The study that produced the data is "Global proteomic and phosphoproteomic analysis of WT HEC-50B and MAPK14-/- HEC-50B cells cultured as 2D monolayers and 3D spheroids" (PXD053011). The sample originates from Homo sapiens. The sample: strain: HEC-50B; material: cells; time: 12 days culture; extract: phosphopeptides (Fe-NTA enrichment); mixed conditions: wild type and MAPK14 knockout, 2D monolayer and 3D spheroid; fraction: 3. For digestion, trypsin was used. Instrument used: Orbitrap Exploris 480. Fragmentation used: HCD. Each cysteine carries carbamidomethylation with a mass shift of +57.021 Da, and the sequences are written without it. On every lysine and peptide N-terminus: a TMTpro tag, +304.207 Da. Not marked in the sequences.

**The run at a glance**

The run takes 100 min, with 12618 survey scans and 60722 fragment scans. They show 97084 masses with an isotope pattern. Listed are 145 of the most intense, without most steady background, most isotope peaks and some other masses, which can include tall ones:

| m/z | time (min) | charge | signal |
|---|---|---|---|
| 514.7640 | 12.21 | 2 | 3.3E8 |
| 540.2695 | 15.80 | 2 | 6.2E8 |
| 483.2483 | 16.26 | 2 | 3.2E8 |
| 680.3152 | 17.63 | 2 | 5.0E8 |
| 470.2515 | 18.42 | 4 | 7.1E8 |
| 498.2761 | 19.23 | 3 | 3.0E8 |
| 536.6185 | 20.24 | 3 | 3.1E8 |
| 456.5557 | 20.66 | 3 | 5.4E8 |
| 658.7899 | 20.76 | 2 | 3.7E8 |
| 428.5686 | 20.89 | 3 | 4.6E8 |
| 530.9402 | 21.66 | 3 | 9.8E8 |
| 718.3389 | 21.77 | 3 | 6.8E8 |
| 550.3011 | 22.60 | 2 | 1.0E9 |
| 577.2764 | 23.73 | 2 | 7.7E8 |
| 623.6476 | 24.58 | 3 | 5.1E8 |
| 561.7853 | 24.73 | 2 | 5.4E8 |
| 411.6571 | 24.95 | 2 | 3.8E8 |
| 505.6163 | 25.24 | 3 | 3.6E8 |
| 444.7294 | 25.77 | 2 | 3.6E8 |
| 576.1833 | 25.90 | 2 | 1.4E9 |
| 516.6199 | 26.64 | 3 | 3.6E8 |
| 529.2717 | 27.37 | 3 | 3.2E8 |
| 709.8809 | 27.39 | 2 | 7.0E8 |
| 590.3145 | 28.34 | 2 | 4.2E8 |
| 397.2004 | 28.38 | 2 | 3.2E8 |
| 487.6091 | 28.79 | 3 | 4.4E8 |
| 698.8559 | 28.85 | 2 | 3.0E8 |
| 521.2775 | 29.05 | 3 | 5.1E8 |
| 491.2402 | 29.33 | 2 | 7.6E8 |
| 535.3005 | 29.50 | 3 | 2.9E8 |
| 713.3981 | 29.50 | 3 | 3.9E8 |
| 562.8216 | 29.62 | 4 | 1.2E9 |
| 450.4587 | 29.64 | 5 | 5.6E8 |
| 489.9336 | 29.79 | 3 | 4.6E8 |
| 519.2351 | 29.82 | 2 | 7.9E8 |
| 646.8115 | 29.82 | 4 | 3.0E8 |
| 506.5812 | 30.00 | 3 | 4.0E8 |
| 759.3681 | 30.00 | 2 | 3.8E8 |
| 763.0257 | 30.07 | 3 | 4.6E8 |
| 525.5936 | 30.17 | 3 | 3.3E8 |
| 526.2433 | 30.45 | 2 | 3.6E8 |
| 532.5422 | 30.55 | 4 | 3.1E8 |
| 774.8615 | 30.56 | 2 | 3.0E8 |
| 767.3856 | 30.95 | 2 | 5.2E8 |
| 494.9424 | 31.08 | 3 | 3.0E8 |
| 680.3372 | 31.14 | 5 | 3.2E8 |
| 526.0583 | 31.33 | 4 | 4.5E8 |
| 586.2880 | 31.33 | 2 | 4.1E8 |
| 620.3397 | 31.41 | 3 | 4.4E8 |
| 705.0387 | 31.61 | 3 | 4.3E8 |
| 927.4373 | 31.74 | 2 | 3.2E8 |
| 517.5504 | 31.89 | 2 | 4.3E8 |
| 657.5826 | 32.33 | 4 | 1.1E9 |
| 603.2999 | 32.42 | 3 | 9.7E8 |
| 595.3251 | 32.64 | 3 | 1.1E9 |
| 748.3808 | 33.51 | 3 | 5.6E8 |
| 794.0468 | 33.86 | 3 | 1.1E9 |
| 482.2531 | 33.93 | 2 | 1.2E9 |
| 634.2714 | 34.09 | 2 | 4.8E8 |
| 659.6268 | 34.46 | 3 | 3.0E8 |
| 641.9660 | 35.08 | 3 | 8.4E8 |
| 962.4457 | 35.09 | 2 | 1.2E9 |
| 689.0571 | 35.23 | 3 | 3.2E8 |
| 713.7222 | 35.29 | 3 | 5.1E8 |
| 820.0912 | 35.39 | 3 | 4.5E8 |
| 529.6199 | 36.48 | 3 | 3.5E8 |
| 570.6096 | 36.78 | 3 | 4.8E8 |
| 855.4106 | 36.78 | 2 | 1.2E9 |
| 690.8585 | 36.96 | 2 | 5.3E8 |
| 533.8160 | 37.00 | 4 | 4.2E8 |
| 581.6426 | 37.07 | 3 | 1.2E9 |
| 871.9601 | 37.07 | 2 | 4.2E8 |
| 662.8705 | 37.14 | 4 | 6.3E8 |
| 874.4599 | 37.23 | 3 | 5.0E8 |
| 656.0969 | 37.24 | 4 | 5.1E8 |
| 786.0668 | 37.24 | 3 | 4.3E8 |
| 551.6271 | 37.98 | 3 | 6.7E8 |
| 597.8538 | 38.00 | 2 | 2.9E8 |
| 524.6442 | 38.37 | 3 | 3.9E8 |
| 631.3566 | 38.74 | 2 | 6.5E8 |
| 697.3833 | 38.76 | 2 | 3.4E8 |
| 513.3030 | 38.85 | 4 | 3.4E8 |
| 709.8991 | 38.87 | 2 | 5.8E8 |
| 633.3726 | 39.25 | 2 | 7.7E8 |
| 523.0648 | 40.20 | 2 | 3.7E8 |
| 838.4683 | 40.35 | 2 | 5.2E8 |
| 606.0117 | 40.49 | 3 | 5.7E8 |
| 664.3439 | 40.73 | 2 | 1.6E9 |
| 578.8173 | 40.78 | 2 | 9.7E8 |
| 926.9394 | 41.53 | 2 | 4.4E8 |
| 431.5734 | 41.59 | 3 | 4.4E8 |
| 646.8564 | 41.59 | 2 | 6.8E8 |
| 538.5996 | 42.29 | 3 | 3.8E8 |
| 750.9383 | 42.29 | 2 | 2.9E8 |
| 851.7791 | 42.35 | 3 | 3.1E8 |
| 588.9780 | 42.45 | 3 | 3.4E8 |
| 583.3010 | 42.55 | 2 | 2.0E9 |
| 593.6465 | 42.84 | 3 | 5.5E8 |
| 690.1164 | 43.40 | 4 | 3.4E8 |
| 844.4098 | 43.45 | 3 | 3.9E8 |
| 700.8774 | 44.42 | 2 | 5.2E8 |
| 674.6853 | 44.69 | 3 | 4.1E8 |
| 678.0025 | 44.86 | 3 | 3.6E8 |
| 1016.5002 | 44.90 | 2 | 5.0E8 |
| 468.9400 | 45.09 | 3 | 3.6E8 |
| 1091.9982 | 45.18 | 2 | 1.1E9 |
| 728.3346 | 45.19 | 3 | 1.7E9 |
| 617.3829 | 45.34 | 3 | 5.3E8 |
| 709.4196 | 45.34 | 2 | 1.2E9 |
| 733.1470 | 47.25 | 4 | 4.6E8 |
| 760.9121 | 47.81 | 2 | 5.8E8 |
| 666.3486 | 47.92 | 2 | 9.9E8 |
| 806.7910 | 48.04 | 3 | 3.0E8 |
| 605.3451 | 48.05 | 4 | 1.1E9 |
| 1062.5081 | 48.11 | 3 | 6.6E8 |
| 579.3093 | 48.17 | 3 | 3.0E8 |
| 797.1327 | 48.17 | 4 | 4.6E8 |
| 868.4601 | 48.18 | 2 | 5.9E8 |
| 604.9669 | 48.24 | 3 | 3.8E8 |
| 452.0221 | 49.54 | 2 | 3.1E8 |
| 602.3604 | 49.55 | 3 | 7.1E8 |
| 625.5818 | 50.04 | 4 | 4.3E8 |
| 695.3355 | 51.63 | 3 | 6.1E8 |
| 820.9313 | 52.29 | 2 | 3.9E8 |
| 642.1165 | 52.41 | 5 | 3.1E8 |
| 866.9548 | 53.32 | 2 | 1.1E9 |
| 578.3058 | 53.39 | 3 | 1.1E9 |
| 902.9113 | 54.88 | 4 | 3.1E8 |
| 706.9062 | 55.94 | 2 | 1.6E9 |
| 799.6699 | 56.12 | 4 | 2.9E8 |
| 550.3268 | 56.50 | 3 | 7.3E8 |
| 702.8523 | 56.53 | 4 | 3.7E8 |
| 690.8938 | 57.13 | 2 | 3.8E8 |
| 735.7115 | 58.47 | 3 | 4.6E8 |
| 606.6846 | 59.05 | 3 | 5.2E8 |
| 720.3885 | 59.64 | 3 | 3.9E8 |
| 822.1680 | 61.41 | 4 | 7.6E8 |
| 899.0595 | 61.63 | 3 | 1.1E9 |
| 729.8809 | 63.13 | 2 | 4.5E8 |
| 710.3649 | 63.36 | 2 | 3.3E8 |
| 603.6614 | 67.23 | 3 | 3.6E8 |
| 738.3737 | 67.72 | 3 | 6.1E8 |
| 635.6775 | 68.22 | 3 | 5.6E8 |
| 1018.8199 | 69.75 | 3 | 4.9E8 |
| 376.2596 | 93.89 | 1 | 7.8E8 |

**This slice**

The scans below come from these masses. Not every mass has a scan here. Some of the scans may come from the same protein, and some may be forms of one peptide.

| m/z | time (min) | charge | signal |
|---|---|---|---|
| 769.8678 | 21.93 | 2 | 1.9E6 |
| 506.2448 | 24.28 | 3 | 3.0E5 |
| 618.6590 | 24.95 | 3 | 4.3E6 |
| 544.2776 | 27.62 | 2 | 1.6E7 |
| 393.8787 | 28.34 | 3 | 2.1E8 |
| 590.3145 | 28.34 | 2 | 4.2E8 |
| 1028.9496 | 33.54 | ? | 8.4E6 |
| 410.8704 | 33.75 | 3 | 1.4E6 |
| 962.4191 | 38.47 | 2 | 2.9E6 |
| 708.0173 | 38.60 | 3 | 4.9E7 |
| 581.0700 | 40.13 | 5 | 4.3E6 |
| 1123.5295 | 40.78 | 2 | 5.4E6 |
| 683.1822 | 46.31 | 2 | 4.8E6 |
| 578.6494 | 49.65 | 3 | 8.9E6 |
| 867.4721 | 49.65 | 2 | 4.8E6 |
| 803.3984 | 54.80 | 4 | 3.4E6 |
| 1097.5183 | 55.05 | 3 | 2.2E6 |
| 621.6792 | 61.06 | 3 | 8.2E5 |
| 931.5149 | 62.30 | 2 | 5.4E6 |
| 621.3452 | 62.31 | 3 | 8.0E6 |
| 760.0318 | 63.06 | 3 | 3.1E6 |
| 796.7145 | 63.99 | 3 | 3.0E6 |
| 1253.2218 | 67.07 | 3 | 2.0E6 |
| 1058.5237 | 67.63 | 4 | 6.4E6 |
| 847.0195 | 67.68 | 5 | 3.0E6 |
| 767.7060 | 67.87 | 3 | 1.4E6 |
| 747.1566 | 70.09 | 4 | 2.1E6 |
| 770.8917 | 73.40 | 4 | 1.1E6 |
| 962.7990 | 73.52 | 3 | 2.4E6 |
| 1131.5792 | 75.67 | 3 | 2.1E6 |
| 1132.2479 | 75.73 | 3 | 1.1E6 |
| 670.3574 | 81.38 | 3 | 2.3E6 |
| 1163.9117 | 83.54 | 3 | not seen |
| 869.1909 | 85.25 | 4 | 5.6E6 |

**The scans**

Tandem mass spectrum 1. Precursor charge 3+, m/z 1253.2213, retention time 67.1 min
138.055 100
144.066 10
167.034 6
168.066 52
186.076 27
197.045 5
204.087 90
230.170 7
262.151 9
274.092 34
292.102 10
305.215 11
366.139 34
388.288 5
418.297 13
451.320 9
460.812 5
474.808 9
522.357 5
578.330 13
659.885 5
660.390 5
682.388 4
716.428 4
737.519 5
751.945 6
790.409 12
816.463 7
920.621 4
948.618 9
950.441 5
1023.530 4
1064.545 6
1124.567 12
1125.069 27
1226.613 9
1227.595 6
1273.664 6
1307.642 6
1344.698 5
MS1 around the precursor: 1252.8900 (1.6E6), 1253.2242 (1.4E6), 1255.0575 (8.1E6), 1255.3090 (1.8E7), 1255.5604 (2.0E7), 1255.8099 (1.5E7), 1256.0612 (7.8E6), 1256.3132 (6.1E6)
Ranking:
* EGTQASEGYFSQSQEEEFAQS[+79.9663]EELCAK (0.20)
* EGTQAS[+79.9663]EGYFSQSQEEEFAQSEELCAK (0.15)
* EGTQASEGYFS[+79.9663]QSQEEEFAQSEELCAK (0.10)
* EGTQASEGYFSQS[+79.9663]QEEEFAQSEELCAK (0.05)
Positional isomers that this scan does not fully resolve.
Protein: Drebrin (DBN1, Q16643), if the peptide is right
Assigned peaks (first sequence):
mz,ion
305.22,tag ion
451.32,y1
1227.60,b9
522.36,y2
682.39,y3

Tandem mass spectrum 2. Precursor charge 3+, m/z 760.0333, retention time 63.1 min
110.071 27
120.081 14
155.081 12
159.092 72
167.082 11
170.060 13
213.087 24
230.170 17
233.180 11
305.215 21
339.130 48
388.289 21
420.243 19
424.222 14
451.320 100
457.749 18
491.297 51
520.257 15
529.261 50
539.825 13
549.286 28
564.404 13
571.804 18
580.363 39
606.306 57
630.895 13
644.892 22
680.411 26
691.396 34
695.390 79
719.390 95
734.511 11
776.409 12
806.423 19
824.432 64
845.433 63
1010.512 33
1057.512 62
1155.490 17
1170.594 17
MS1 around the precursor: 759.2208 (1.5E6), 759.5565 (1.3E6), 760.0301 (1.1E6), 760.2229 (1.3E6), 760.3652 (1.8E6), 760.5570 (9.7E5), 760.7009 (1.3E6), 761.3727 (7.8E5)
Ranking:
* DEGIGS[+79.9663]PDIWEDEK (0.99)
Protein: Transcription factor AP-4 (TFAP4, Q01664)
Assigned peaks:
mz,ion
451.32,y1
719.39,b4
695.39,y3
159.09,W immonium
824.43,y4
845.43,b6-98
1057.51,b8-98
606.31,b3
580.36,y2
691.40,a4
1010.51,y5
549.29,b2
213.09,int(PD)
305.22,tag ion
806.42,y4-18
420.24,b1
1170.59,b9-98
1155.49,b8
776.41,b5

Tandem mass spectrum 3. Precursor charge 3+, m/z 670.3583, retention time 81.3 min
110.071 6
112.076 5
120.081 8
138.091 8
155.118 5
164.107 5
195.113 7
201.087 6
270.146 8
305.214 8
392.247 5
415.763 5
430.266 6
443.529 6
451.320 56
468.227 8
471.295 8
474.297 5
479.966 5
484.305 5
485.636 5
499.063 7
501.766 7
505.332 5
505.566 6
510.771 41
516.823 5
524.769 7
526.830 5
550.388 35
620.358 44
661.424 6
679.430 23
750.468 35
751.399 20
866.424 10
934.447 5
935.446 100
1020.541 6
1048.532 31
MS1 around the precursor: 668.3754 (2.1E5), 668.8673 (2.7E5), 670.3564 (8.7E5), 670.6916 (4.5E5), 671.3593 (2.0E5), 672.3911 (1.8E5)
Ranking:
* SLDMDS[+79.9663]IIAEVK (0.99)
Protein: Keratin, type II cytoskeletal 8 (KRT8, P05787) (or a close relative)
Assigned peaks:
mz,ion
935.45,b6-98
451.32,y1
620.36,b3
750.47,y4
550.39,y2
1048.53,b7-98
679.43,y3
751.40,b4
866.42,b5
305.21,tag ion
661.42,y3-18
201.09,int(AE)
505.33,b2
392.25,b1

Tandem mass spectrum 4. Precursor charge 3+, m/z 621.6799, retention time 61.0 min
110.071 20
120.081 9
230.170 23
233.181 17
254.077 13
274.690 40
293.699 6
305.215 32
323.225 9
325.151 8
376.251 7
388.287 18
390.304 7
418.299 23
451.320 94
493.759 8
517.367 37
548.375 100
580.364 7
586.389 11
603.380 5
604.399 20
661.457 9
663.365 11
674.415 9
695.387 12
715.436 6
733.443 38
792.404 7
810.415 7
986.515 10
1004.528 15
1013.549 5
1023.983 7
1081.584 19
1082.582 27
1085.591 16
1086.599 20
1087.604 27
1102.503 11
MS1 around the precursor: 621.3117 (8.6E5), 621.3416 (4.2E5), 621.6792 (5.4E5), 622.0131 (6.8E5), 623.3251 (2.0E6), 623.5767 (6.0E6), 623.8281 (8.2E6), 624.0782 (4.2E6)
Ranking:
* LVSESS[+79.9663]DVLPK isolated at M+1 (0.70)
* LVSES[+79.9663]SDVLPK isolated at M+1 (0.25)
Positional isomers that this scan does not fully resolve.
Protein: Keratin, type II cytoskeletal 8 (KRT8, P05787) (or a close relative)
Assigned peaks (first sequence):
mz,ion
548.38,y2
451.32,y1
274.69,y2^2+
733.44,b4
517.37,b2
305.22,tag ion
418.30,b1
604.40,b3
1004.53,b7-98
1102.50,b7
586.39,b3-18
661.46,y3
390.30,a1
715.44,b4-18

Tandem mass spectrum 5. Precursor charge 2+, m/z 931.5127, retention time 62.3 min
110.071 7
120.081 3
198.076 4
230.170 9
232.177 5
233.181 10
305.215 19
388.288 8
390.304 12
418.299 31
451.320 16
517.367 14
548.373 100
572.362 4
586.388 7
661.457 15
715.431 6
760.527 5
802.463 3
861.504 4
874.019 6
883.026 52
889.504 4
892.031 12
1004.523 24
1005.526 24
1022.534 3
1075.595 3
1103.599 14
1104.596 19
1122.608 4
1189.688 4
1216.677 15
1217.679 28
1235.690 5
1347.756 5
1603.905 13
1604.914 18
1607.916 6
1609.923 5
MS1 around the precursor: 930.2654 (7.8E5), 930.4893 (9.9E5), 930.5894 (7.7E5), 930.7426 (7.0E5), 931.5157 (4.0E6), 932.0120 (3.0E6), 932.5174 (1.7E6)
Ranking:
* LVS[+79.9663]ESSDVLPK (0.85)
* LVSES[+79.9663]SDVLPK (0.05)
Positional isomers that this scan does not fully resolve.
Protein: Keratin, type II cytoskeletal 8 (KRT8, P05787) (or a close relative)
Assigned peaks (first sequence):
mz,ion
548.37,y2
418.30,b1
1005.53,b7-98 iso1
1004.52,b7-98
1104.60,b8-98 iso1
305.22,tag ion
451.32,y1
1216.68,b9-98
661.46,y3
517.37,b2
1103.60,b8-98
390.30,a1
586.39,b3-98
715.43,b4-98
760.53,y4
889.50,b6-98
802.46,b5-98

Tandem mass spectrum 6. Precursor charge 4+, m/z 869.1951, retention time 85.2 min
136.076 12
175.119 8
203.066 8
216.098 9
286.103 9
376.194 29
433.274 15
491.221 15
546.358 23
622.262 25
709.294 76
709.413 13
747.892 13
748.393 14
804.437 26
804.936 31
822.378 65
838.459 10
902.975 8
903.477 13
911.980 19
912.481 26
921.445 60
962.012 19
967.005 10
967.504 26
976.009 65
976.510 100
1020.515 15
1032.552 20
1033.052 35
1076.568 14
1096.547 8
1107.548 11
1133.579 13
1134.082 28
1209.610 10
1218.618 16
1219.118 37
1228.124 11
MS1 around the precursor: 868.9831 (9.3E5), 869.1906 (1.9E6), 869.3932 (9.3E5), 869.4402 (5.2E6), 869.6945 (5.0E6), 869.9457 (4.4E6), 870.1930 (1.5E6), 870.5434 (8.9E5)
Ranking:
* QLYEEEIRELQSQISDTSVVLSMDNSR (0.99)
Protein: Keratin, type II cytoskeletal 8 (KRT8, P05787) (or a close relative)
Assigned peaks:
mz,ion
976.51,b13^2+ iso1
709.29,y6
976.01,b13^2+
822.38,y7
921.45,y8
1219.12,b18-17^2+
1033.05,b14^2+ iso1
804.94,b10^2+ iso1
376.19,y3
1134.08,b16^2+ iso1
804.44,b10^2+
967.50,b5
912.48,b12^2+ iso1
622.26,y5
546.36,b2
1032.55,b14^2+
911.98,b12^2+
1218.62,b18-18^2+
433.27,b1
1020.52,y9
491.22,y4
748.39,b9^2+ iso1
903.48,b12-18^2+ iso1
1133.58,b16^2+
747.89,b9^2+
136.08,Y immonium
1107.55,y10
967.01,b13-18^2+
838.46,b4
216.10,int(QS)
902.98,b12-18^2+
1096.55,b6
203.07,int(SD)
175.12,y1

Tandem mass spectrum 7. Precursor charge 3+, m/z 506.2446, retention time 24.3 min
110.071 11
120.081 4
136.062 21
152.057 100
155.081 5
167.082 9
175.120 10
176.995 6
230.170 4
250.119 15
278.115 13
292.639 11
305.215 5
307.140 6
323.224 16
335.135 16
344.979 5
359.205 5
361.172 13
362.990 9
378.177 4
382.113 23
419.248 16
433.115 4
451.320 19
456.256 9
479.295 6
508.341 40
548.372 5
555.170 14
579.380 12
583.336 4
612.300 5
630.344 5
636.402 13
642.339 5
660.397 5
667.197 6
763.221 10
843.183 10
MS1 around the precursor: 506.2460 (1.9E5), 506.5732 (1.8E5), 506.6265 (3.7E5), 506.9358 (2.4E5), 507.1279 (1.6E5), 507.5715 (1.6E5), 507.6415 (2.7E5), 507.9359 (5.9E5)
Ranking: no confident match

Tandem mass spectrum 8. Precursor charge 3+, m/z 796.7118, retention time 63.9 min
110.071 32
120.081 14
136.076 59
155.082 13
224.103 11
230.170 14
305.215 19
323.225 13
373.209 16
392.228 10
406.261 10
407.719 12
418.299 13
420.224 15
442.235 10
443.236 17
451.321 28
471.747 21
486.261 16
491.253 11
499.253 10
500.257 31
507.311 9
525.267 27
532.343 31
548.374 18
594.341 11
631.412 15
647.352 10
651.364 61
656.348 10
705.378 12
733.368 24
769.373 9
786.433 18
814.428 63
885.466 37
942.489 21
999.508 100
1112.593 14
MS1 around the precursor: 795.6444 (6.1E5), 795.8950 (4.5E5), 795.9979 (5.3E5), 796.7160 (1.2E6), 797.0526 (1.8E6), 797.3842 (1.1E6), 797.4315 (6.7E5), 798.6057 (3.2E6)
Ranking:
* TTSGYAGGLSSAYGGLTS[+79.9663]PGLS (0.80)
* TTSGYAGGLSS[+79.9663]AYGGLTSPGLS (0.05)
* TTSGYAGGLS[+79.9663]SAYGGLTSPGLS (0.05)
Positional isomers that this scan does not fully resolve.
Protein: Keratin, type II cytoskeletal 8 (KRT8, P05787) (or a close relative)
Assigned peaks (first sequence):
mz,ion
999.51,b8
814.43,b5
651.36,b4
136.08,Y immonium
885.47,b6
942.49,b7
305.22,tag ion
786.43,a5
373.21,y4
1112.59,b9
155.08,int(PG)
594.34,b3
406.26,b1
442.24,y5-98
507.31,b2

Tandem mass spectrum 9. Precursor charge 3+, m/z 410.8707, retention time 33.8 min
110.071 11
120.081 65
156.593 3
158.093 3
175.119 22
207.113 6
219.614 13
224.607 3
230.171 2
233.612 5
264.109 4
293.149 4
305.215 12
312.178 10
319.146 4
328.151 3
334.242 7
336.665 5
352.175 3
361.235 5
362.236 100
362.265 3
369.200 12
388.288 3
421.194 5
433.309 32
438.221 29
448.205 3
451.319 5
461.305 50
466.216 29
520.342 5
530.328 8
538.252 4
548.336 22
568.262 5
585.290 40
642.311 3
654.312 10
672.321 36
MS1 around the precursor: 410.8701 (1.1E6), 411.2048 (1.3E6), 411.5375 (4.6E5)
Ranking:
* GVSFS[+79.9663]GHR (0.99)
Protein: Drebrin (DBN1, Q16643)
Assigned peaks:
mz,ion
362.24,b1
120.08,F immonium
461.31,b2
585.29,y5-98
672.32,y6-98
433.31,a2
438.22,y4-98
175.12,y1
548.34,b3
219.61,y4-98^2+
305.22,tag ion
369.20,y3
110.07,H immonium
312.18,y2
530.33,b3-18
334.24,a1
336.67,y6-98^2+
520.34,a3
293.15,y5-98^2+
156.59,y2^2+
158.09,y1-17
352.18,y3-17

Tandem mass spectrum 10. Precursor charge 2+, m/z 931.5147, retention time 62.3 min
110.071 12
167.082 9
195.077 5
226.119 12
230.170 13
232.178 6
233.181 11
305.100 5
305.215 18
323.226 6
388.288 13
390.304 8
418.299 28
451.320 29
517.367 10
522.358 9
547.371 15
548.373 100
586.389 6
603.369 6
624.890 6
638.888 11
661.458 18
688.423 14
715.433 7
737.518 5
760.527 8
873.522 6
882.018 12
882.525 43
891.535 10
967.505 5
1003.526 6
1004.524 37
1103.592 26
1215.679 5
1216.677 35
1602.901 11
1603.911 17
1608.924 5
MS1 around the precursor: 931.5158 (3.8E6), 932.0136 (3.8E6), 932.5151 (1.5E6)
The same precursor as scan 5 and at about the same time. The peaks in common include that scan's b1, b2, y1, y2, y3 and y4.
Ranking:
* LVS[+79.9663]ESSDVLPK (0.85)
* LVSESS[+79.9663]DVLPK (0.05)
* LVSES[+79.9663]SDVLPK (0.05)
Positional isomers that this scan does not fully resolve.
Protein: Keratin, type II cytoskeletal 8 (KRT8, P05787) (or a close relative)
Assigned peaks (first sequence):
mz,ion
548.37,y2
882.53,precursor-98^2+
1004.52,b7-98
1216.68,b9-98
451.32,y1
418.30,b1
1103.59,b8-98
305.22,tag ion
661.46,y3
517.37,b2
760.53,y4
390.30,a1
715.43,b4-98
586.39,b3-98

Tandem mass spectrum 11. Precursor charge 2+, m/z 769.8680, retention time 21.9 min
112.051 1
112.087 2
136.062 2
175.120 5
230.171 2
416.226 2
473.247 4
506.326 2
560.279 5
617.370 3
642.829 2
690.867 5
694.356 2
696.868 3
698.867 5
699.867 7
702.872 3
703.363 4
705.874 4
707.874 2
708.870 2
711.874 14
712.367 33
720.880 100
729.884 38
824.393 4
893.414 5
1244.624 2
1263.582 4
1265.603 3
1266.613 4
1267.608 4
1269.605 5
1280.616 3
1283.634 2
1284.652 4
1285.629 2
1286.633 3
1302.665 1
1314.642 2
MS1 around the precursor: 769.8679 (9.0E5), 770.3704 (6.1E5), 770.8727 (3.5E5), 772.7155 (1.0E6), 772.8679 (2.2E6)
Ranking:
* SRS[+79.9663]YTSGPGSR (0.75)
* S[+79.9663]RSYTSGPGSR (0.20)
Positional isomers that this scan does not fully resolve.
Protein: Keratin, type II cytoskeletal 8 (KRT8, P05787) (or a close relative)
Assigned peaks (first sequence):
mz,ion
720.88,precursor-98^2+
175.12,y1
560.28,y6
893.41,y9-98
824.39,y8
473.25,y5
617.37,b3-98
112.09,R-17 immonium
416.23,y4

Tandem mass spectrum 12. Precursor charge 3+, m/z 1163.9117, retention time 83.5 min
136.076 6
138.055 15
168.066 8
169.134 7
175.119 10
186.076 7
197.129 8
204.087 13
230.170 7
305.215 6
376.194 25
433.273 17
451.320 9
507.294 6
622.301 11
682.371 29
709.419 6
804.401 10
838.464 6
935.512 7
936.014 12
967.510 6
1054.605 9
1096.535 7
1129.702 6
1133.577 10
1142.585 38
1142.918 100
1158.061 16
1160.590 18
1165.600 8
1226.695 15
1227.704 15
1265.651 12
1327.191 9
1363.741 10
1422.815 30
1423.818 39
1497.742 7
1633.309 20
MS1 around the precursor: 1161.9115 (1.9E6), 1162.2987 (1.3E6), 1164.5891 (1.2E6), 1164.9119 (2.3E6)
Against scan 6, this peptide measures about 15.96 Da heavier. Shared peaks include that scan's b1, b4, b5, b16^2+, y1 and y3.
Ranking:
* QLYEEEIRELQSQISDTSVVLSM[+15.9949]DNSR (0.90)
Protein: Keratin, type II cytoskeletal 8 (KRT8, P05787) (or a close relative)
Assigned peaks:
mz,ion
1142.92,precursor-64^3+ iso1
1142.59,precursor-64^3+
376.19,y3
1160.59,y11-64
433.27,b1
175.12,y1
1133.58,b16^2+
709.42,b3
838.46,b4
305.22,tag ion
967.51,b5
136.08,Y immonium

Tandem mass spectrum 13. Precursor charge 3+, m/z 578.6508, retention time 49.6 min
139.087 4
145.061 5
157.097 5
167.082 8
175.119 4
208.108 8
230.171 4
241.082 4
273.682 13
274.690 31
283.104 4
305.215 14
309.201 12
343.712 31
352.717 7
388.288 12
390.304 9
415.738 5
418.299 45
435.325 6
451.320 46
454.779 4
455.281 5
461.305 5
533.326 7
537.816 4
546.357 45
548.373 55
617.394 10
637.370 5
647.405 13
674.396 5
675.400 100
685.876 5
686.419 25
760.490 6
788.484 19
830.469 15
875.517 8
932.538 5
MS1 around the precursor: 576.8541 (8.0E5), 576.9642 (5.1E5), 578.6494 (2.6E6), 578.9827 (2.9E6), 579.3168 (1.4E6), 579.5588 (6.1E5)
Ranking:
* IQELSGSS[+79.9663]PK (0.98)
Protein: Transcription factor AP-4 (TFAP4, Q01664)
Assigned peaks:
mz,ion
675.40,b3
548.37,y2
451.32,y1
418.30,b1
546.36,b2
274.69,y2^2+
788.48,b4
305.22,tag ion
647.41,a3
309.20,y3-98^2+
617.39,y3-98
390.30,a1
875.52,b5
352.72,y4-98^2+
760.49,a4
932.54,b6
145.06,int(SG)

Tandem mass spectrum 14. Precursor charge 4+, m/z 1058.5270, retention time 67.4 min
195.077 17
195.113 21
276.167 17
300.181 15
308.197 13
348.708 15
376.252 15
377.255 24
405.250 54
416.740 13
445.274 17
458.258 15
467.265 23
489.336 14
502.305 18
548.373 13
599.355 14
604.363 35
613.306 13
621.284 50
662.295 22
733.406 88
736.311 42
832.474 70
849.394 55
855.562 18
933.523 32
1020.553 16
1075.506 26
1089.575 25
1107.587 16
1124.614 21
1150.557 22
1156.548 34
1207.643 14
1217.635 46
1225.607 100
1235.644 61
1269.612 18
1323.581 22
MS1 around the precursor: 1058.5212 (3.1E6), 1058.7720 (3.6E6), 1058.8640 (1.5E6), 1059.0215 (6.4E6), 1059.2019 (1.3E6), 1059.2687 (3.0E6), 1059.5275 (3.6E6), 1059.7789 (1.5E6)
Ranking:
* ALDEVTSSQPPPLPPPPPPAQETQEPS[+79.9663]PILDSEETR (0.90)
Protein: Drebrin (DBN1, Q16643)
Assigned peaks:
mz,ion
1225.61,y11-98
733.41,b4
832.47,b5
1235.64,b9
849.39,y7
405.25,int(PPPL)
621.28,y5
1217.64,b9-18
736.31,y6
604.36,b3
933.52,b6
1089.58,b8-18
1150.56,y21-98^2+
662.30,y11^2+
1323.58,y11
195.11,int(PP)
502.31,int(PPPLP)
276.17,y2
1020.55,b7
1107.59,b8
376.25,b1
489.34,b2
599.36,int(PPPLPP)
1207.64,a9
613.31,y11-98^2+
308.20,int(PPL)

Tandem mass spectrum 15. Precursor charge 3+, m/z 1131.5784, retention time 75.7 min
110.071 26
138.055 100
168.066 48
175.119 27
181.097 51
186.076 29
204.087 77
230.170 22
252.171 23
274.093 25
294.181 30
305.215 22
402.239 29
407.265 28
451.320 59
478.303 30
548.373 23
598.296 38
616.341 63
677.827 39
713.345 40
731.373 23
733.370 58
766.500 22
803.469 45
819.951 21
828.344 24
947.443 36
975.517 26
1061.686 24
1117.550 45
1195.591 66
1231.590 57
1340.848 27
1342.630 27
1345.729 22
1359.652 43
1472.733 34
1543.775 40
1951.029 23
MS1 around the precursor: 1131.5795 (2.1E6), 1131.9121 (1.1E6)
Ranking:
* ATTRS[+79.9663]PSWTAPPVIALQNGLSEDEALQR (0.75)
* AT[+79.9663]TRSPSWTAPPVIALQNGLSEDEALQR (0.05)
* ATT[+79.9663]RSPSWTAPPVIALQNGLSEDEALQR (0.05)
Positional isomers that this scan does not fully resolve.
Protein: AN1-type zinc finger protein 2B (ZFAND2B, Q8WV99)
Assigned peaks (first sequence):
mz,ion
616.34,y5
1231.59,y11
1117.55,y10
803.47,b5-98
1359.65,y12
1543.78,y14
677.83,b9-18^2+
947.44,y8
1472.73,y13
294.18,int(PPV)
478.30,int(PPVIA)
402.24,b5-98^2+
407.27,int(PPVI)
175.12,y1
1342.63,y12-17
975.52,y18^2+
731.37,y6
1345.73,b10-98
305.22,tag ion
819.95,b13-98^2+

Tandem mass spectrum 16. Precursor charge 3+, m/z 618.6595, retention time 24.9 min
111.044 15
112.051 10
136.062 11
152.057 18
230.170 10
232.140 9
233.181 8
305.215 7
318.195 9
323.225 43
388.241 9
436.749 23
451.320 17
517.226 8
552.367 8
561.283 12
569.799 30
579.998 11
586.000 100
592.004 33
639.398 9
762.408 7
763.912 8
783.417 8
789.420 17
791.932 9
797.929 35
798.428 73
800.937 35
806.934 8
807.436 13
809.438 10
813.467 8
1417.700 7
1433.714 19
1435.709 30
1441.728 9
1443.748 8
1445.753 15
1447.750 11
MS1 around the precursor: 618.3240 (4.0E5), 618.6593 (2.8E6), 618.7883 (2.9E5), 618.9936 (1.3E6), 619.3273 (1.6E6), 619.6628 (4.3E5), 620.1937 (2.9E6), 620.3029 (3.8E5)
Ranking:
* SSRPAS[+79.9663]ASSSTK (0.80)
* SS[+79.9663]RPASASSSTK (0.10)
* S[+79.9663]SRPASASSSTK (0.05)
Positional isomers that this scan does not fully resolve.
Protein: Nuclear receptor coactivator 6 (NCOA6, Q14686)
Assigned peaks (first sequence):
mz,ion
586.00,precursor-98^3+
436.75,b6-98^2+
451.32,y1
318.20,b3^2+
639.40,y3
813.47,y5
552.37,y2
305.22,tag ion

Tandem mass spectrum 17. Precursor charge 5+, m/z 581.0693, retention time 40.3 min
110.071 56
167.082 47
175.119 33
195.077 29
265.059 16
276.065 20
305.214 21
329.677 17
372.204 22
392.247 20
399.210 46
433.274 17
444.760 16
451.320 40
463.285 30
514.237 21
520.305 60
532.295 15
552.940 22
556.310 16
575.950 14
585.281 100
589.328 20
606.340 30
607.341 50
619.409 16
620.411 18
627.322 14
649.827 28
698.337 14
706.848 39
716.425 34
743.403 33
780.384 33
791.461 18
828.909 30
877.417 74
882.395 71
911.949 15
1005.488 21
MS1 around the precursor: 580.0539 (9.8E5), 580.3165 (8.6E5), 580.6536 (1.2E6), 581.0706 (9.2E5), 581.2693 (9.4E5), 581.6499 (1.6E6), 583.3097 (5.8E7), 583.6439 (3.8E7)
Ranking:
* SAGSCDVPS[+79.9663]PFNHRPGSHLDSHR (0.99)
Protein: Drebrin (DBN1, Q16643)
Assigned peaks:
mz,ion
882.40,b6
520.31,b3
110.07,H immonium
607.34,b4
399.21,y3
706.85,y12^2+
175.12,y1
780.38,y13^2+
828.91,y14^2+
463.29,b2
649.83,y11^2+
552.94,y14^3+
514.24,y4
1005.49,y9
305.21,tag ion
392.25,b1
589.33,b4-18
276.07,int(CD)
265.06,int(PS[+79.9663])
911.95,y16-98^2+
698.34,y12-17^2+
627.32,y5

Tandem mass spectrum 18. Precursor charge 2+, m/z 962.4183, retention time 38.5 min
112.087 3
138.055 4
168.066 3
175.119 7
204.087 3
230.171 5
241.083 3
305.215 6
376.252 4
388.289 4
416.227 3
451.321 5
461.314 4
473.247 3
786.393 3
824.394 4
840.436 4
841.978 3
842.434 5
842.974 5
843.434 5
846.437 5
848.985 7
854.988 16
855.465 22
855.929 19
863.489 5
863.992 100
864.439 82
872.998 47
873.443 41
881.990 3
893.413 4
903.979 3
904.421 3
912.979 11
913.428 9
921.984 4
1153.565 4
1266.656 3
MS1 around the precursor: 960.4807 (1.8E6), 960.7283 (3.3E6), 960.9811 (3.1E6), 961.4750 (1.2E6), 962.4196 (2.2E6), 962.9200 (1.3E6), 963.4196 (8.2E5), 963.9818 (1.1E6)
Ranking:
* AFS[+79.9663]SRS[+79.9663]YTSGPGSR (0.40)
* AFSS[+79.9663]RS[+79.9663]YTSGPGSR (0.30)
* AFS[+79.9663]S[+79.9663]RSYTSGPGSR (0.05)
* AFS[+79.9663]SRSYTS[+79.9663]GPGSR (0.05)
Positional isomers that this scan does not fully resolve.
Protein: Keratin, type II cytoskeletal 8 (KRT8, P05787) (or a close relative), if the peptide is right
Assigned peaks (first sequence):
mz,ion
913.43,precursor-98^2+
175.12,y1
305.22,tag ion
376.25,b1
824.39,y8
893.41,y9-98
473.25,y5
416.23,y4
112.09,R-17 immonium

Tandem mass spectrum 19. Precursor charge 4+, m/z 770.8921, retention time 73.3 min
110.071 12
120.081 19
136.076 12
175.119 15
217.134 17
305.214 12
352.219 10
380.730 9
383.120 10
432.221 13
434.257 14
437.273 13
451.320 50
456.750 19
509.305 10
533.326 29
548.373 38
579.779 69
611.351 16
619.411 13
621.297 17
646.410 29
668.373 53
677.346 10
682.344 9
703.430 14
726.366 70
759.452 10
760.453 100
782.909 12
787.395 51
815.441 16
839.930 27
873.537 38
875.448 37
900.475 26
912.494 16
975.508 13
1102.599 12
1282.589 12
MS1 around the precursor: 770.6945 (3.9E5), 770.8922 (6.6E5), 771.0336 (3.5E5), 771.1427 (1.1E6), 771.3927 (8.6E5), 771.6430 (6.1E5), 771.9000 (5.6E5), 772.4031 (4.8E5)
Ranking:
* EVIGGLCSLANIPLT[+79.9663]PETQRDQER (0.98)
Protein: Transcription factor AP-4 (TFAP4, Q01664)
Assigned peaks:
mz,ion
760.45,b5
726.37,y12-98^2+
579.78,y9^2+
873.54,b6
875.45,y15-98^2+
533.33,b2
646.41,b3
839.93,y14-98^2+
621.30,y10-98^2+
175.12,y1
434.26,b1
703.43,b4
975.51,y17-98^2+
432.22,y3
782.91,y13-98^2+
305.21,tag ion
1102.60,b8-18

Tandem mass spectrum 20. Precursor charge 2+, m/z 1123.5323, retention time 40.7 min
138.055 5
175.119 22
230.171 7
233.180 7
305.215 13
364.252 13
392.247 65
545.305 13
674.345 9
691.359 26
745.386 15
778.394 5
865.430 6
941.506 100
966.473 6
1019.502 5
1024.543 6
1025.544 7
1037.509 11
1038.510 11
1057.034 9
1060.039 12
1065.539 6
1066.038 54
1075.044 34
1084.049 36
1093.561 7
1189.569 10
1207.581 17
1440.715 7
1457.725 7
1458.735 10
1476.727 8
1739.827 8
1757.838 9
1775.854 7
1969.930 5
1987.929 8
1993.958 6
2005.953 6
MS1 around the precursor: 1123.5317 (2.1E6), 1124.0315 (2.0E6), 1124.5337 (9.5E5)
Ranking:
* SPSDSSTAST[+79.9663]PVAEQIER (0.95)
Protein: Drebrin (DBN1, Q16643)
Assigned peaks:
mz,ion
941.51,y8
392.25,b1
691.36,b4
175.12,y1
1207.58,b10-98
745.39,y6
364.25,a1
545.31,y4
305.22,tag ion
1038.51,b8 iso1
1037.51,b8
1458.74,y14-98 iso1
674.35,y5
1457.73,y14-98
1025.54,y9-98 iso1
865.43,b6
966.47,b7
1024.54,y9-98
778.39,b5
1019.50,b8-18

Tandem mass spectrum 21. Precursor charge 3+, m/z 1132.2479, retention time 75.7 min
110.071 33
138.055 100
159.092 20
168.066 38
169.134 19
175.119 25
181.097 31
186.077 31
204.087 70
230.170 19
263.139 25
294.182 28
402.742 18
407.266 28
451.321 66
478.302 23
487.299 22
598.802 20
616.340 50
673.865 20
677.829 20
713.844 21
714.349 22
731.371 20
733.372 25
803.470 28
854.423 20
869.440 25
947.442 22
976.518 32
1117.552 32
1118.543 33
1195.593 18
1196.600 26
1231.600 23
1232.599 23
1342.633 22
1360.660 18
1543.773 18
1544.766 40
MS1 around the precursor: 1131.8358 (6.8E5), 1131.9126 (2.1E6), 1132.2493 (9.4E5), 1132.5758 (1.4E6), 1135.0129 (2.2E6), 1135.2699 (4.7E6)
Ranking:
* ATTRS[+79.9663]PSWTAPPVIALQNGLSEDEALQR isolated at M+2 (0.65)
* ATTRSPSWT[+79.9663]APPVIALQNGLSEDEALQR isolated at M+2 (0.05)
* ATTRSPS[+79.9663]WTAPPVIALQNGLSEDEALQR isolated at M+2 (0.05)
* ATT[+79.9663]RSPSWTAPPVIALQNGLSEDEALQR isolated at M+2 (0.05)
Positional isomers that this scan does not fully resolve.
Protein: AN1-type zinc finger protein 2B (ZFAND2B, Q8WV99)
Assigned peaks (first sequence):
mz,ion
616.34,y5
1544.77,y14 iso1
1117.55,y10
294.18,int(PPV)
803.47,b5-98
407.27,int(PPVI)
175.12,y1
1232.60,y11 iso1
478.30,int(PPVIA)
1231.60,y11
947.44,y8
714.35,y6-17
487.30,y4
1342.63,y12-17
713.84,b10-17^2+
159.09,W immonium
677.83,b9-18^2+
731.37,y6
1543.77,y14

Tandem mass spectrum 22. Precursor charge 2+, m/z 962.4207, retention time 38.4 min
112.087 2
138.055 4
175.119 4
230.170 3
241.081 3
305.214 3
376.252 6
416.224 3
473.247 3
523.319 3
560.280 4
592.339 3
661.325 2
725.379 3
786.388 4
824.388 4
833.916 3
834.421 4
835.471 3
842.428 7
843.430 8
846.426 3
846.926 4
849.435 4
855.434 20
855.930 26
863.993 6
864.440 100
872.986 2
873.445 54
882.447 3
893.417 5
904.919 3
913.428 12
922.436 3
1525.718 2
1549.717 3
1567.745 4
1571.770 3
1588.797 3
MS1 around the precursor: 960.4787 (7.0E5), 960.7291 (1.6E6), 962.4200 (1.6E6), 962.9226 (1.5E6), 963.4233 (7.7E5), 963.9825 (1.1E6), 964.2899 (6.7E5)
Ranking:
* AFS[+79.9663]SRS[+79.9663]YTSGPGSR (0.75)
* AFSS[+79.9663]RS[+79.9663]YTSGPGSR (0.20)
Positional isomers that this scan does not fully resolve.
Protein: Keratin, type II cytoskeletal 8 (KRT8, P05787) (or a close relative)
Assigned peaks (first sequence):
mz,ion
913.43,precursor-98^2+
376.25,b1
893.42,y9-98
824.39,y8
560.28,y6
175.12,y1
305.21,tag ion
523.32,b2
473.25,y5
592.34,b3-98
835.47,b5-98
416.22,y4
661.33,y7
112.09,R-17 immonium

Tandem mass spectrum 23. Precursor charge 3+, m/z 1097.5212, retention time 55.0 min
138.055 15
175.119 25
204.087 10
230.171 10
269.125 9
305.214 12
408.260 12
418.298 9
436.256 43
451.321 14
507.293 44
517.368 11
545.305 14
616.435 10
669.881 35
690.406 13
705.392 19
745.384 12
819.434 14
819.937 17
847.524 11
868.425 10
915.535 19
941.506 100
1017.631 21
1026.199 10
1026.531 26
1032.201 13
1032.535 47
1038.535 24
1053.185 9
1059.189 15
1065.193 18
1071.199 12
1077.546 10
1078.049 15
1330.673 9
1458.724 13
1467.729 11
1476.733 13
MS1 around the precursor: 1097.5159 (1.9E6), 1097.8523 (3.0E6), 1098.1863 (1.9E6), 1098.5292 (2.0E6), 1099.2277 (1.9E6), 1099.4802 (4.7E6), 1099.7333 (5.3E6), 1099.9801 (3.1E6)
Ranking:
* MAPTPIPTRS[+79.9663]PSDSSTAST[+79.9663]PVAEQIER (0.50)
* MAPTPIPTRS[+79.9663]PSDSSTAS[+79.9663]TPVAEQIER (0.10)
* MAPTPIPTRS[+79.9663]PSDSS[+79.9663]TASTPVAEQIER (0.05)
* MAPTPIPTRS[+79.9663]PSDSST[+79.9663]ASTPVAEQIER (0.05)
Positional isomers that this scan does not fully resolve.
Protein: Drebrin (DBN1, Q16643), if the peptide is right
Assigned peaks (first sequence):
mz,ion
941.51,y8
507.29,b2
436.26,b1
669.88,b10-98^2+
175.12,y1
915.54,b6
705.39,b4
819.94,b13-98^2+ iso1
545.31,y4
819.43,b13-98^2+
745.38,y6
408.26,a1
305.21,tag ion
868.43,b13^2+

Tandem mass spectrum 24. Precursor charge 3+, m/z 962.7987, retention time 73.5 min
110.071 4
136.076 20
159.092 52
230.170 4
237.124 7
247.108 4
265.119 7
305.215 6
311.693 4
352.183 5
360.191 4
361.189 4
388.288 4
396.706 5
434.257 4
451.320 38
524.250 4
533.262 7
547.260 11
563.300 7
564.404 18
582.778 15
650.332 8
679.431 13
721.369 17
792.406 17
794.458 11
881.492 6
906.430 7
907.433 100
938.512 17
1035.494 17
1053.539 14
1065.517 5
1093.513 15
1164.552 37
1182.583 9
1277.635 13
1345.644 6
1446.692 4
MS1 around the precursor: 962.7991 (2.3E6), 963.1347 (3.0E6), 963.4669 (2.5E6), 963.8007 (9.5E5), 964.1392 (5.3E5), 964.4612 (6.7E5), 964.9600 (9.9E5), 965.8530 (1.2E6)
Ranking:
* EESAADWALYTYEDGSDDLK (0.99)
Protein: Drebrin (DBN1, Q16643)
Assigned peaks:
mz,ion
907.43,b6
159.09,W immonium
451.32,y1
1164.55,b8
136.08,Y immonium
564.40,y2
938.51,y6
721.37,b4
792.41,b5
1093.51,b7
1053.54,y7
1277.64,b9
679.43,y3
794.46,y4
1182.58,y8
650.33,b3
237.12,int(YT-28)
265.12,int(YT)
563.30,b2
881.49,y5
1345.64,y9
305.22,tag ion
1065.52,a7
1446.69,y10
434.26,b1
247.11,int(YT-18)

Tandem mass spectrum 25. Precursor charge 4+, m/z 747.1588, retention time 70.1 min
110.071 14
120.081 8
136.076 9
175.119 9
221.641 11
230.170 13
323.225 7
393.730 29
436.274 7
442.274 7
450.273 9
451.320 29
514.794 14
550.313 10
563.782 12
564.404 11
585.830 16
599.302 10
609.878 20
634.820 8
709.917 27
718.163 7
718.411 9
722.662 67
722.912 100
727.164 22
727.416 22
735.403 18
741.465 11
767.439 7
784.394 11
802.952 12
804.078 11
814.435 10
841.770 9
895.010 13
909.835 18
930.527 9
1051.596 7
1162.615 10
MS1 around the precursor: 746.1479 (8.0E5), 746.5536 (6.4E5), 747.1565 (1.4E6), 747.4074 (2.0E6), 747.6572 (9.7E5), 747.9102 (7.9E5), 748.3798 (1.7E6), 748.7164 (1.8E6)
Ranking:
* GQRAS[+79.9663]LEAAIADAEQRGELAIK (0.99)
Protein: Keratin, type II cytoskeletal 8 (KRT8, P05787) (or a close relative)
Assigned peaks:
mz,ion
722.91,precursor-98^4+ iso1
722.66,precursor-98^4+
451.32,y1
393.73,b5-98^2+
709.92,y10^2+
609.88,y8^2+
735.40,b12-98^2+
585.83,b9-98^2+
514.79,b7-98^2+
895.01,y14^2+
802.95,y12^2+
563.78,b7^2+
784.39,b12^2+
564.40,y2
550.31,b8-98^2+
599.30,b8^2+
1162.62,b20-98^2+
450.27,b6-98^2+
930.53,y15^2+
634.82,b9^2+
1051.60,y17^2+
767.44,y11^2+

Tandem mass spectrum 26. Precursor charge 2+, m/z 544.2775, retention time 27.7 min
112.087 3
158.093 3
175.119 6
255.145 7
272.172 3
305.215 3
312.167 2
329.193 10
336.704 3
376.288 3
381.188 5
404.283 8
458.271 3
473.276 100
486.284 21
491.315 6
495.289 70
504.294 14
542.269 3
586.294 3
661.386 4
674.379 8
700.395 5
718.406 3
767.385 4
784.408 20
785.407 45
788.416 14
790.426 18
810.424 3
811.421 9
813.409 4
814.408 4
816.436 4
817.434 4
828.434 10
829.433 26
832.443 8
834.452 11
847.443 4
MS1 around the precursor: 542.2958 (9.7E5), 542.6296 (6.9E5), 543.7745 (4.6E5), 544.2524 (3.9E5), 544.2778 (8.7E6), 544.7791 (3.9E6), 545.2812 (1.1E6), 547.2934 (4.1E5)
Ranking:
* VSTS[+79.9663]GPR (0.70)
* VST[+79.9663]SGPR (0.30)
Positional isomers that this scan does not fully resolve.
Protein: Keratin, type II cytoskeletal 8 (KRT8, P05787) (or a close relative)
Assigned peaks (first sequence):
mz,ion
495.29,precursor-98^2+
329.19,y3
404.28,b1
255.15,y2-17
491.32,b2
175.12,y1
661.39,b4-98
112.09,R-17 immonium
305.22,tag ion
376.29,a1
158.09,y1-17
272.17,y2
718.41,b5-98
586.29,y6-98
312.17,y3-17

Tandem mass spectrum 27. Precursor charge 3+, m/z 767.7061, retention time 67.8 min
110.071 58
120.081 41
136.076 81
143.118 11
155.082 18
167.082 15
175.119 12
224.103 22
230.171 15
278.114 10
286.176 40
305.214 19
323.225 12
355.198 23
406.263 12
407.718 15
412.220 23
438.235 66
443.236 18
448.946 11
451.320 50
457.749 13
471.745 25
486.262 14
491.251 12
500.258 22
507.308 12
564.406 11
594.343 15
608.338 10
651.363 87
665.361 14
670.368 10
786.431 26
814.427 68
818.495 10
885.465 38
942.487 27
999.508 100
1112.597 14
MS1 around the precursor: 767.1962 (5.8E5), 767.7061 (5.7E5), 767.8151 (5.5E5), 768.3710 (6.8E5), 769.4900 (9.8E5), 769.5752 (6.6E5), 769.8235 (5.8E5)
Ranking:
* TTSGYAGGLSSAYGGLTS[+79.9663]PGL (0.85)
* TTSGYAGGLSS[+79.9663]AYGGLTSPGL (0.05)
Positional isomers that this scan does not fully resolve.
Protein: Keratin, type II cytoskeletal 8 (KRT8, P05787) (or a close relative)
Assigned peaks (first sequence):
mz,ion
999.51,b8
651.36,b4
136.08,Y immonium
814.43,b5
286.18,y3
885.47,b6
942.49,b7
786.43,a5
355.20,y4-98
305.21,tag ion
155.08,int(PG)
594.34,b3
1112.60,b9
507.31,b2
406.26,b1
278.11,int(YGG)

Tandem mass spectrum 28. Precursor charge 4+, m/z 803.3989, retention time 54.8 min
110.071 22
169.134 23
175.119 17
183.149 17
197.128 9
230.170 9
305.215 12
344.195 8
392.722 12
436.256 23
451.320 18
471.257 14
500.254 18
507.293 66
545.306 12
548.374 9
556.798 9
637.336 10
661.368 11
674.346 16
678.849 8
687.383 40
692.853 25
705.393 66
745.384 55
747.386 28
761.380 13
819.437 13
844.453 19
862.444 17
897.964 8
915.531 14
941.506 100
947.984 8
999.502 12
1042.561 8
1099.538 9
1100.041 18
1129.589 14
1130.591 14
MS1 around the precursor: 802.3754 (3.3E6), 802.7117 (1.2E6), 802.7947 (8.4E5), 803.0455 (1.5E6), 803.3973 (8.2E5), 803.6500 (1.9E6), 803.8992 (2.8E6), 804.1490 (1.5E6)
Relative to scan 20, the neutral mass is about 964.52 Da heavier. Shared peaks include scan 20's y1, y4, y5, y6 and y8.
Ranking:
* MAPTPIPTRS[+79.9663]PSDSSTASTPVAEQIER (0.65)
* MAPTPIPTRSPS[+79.9663]DSSTASTPVAEQIER (0.15)
* MAPTPIPT[+79.9663]RSPSDSSTASTPVAEQIER (0.10)
Positional isomers that this scan does not fully resolve.
Protein: Drebrin (DBN1, Q16643)
Assigned peaks (first sequence):
mz,ion
941.51,y8
507.29,b2
705.39,b4
745.38,y6
687.38,b4-18
169.13,int(PV-28)
436.26,b1
844.45,y7
1100.04,y21-98^2+ iso1
175.12,y1
674.35,y5
471.26,y8^2+
1130.59,y10 iso1
1129.59,y10
915.53,b6
819.44,b13-98^2+
305.22,tag ion
545.31,y4
1099.54,y21-98^2+
197.13,int(PV)
1042.56,y9

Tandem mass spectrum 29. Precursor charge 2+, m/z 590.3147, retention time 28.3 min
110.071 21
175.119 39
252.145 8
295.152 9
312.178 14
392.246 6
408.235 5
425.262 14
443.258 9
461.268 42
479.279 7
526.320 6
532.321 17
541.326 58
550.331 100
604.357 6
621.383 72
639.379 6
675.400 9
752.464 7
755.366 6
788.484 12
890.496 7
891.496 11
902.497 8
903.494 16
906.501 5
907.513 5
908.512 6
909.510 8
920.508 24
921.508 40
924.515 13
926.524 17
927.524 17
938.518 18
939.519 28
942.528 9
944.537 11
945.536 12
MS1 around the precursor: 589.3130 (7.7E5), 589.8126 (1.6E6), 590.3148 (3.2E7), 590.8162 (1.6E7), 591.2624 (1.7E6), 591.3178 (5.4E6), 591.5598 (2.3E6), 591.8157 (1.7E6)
Ranking:
* SS[+79.9663]PVLHR (0.99)
Protein: Drebrin (DBN1, Q16643)
Assigned peaks:
mz,ion
621.38,y5
541.33,precursor-98^2+
461.27,b2-98
175.12,y1
110.07,H immonium
312.18,y2
425.26,y3
295.15,y2-17
604.36,y5-17
392.25,b1
755.37,b4
408.24,y3-17

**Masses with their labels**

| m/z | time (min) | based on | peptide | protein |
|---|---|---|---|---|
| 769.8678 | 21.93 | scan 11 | SRS[+79.9663]YTSGPGSR (site uncertain) | KRT8 (or a close relative) |
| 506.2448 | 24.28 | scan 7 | unknown | - |
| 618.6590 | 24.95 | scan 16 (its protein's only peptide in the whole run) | SSRPAS[+79.9663]ASSSTK (site uncertain) | NCOA6 (rests on one peptide) |
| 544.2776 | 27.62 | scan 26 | VSTS[+79.9663]GPR (site uncertain) | KRT8 (or a close relative) |
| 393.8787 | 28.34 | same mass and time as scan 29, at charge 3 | SS[+79.9663]PVLHR | DBN1 |
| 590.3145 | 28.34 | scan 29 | SS[+79.9663]PVLHR | DBN1 |
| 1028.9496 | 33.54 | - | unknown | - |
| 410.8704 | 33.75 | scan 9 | GVSFS[+79.9663]GHR | DBN1 |
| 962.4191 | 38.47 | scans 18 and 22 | AFS[+79.9663]SRS[+79.9663]YTSGPGSR (site uncertain) | KRT8 (or a close relative) |
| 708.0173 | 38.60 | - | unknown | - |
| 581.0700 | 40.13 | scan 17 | SAGSCDVPS[+79.9663]PFNHRPGSHLDSHR | DBN1 |
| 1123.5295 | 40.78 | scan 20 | SPSDSSTAST[+79.9663]PVAEQIER | DBN1 |
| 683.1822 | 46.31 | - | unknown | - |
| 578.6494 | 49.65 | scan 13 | IQELSGSS[+79.9663]PK | TFAP4 |
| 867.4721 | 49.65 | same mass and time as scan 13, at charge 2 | IQELSGSS[+79.9663]PK | TFAP4 |
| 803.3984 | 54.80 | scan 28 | MAPTPIPTRS[+79.9663]PSDSSTASTPVAEQIER (site uncertain) | DBN1 |
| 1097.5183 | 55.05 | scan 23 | MAPTPIPTRS[+79.9663]PSDSSTAST[+79.9663]PVAEQIER (only a guess) | DBN1, if the peptide is right |
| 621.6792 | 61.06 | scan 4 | LVSESS[+79.9663]DVLPK isolated at M+1 (site uncertain) | KRT8 (or a close relative) |
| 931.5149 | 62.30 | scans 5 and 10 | LVS[+79.9663]ESSDVLPK (site uncertain) | KRT8 (or a close relative) |
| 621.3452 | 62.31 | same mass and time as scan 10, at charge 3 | LVS[+79.9663]ESSDVLPK (site uncertain) | KRT8 (or a close relative) |
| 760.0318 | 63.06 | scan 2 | DEGIGS[+79.9663]PDIWEDEK | TFAP4 |
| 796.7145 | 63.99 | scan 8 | TTSGYAGGLSSAYGGLTS[+79.9663]PGLS (site uncertain) | KRT8 (or a close relative) |
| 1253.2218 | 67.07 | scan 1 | EGTQASEGYFSQSQEEEFAQS[+79.9663]EELCAK (only a guess) | DBN1, if the peptide is right |
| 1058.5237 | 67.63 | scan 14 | ALDEVTSSQPPPLPPPPPPAQETQEPS[+79.9663]PILDSEETR | DBN1 |
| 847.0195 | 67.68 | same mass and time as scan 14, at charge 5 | ALDEVTSSQPPPLPPPPPPAQETQEPS[+79.9663]PILDSEETR | DBN1 |
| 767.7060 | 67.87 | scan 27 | TTSGYAGGLSSAYGGLTS[+79.9663]PGL (site uncertain) | KRT8 (or a close relative) |
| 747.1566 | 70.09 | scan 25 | GQRAS[+79.9663]LEAAIADAEQRGELAIK | KRT8 (or a close relative) |
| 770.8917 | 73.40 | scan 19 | EVIGGLCSLANIPLT[+79.9663]PETQRDQER | TFAP4 |
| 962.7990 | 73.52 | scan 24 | EESAADWALYTYEDGSDDLK | DBN1 |
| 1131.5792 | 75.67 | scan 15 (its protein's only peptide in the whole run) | ATTRS[+79.9663]PSWTAPPVIALQNGLSEDEALQR (site uncertain) | ZFAND2B (rests on one peptide) |
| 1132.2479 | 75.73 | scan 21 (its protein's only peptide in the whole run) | ATTRS[+79.9663]PSWTAPPVIALQNGLSEDEALQR isolated at M+2 (site uncertain) | ZFAND2B (rests on one peptide) |
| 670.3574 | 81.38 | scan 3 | SLDMDS[+79.9663]IIAEVK | KRT8 (or a close relative) |
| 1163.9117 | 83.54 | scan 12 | QLYEEEIRELQSQISDTSVVLSM[+15.9949]DNSR | KRT8 (or a close relative) |
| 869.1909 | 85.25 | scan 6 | QLYEEEIRELQSQISDTSVVLSMDNSR | KRT8 (or a close relative) |

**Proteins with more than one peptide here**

- Scans 2, 13 and 19: 3 peptides of Transcription factor AP-4 (TFAP4, Q01664). These scans cover residues 23-46, 117-126 and 134-147 of its 338 residues.
- Scans 3, 4, 5, 6, 8, 10, 11, 12, 22, 25, 26 and 27: 9 peptides of Keratin, type II cytoskeletal 8 (KRT8, P05787). These scans cover residues 12-32, 226-264, 326-347, 415-436 and 473-483 of its 483 residues. Scan 18 may belong here too.
- Scans 9, 14, 17, 20, 24, 28 and 29: 7 peptides of Drebrin (DBN1, Q16643). These scans cover residues 3-10, 23-42, 141-147, 304-326 and 328-390 of its 649 residues. Scans 1 and 23 may belong here too.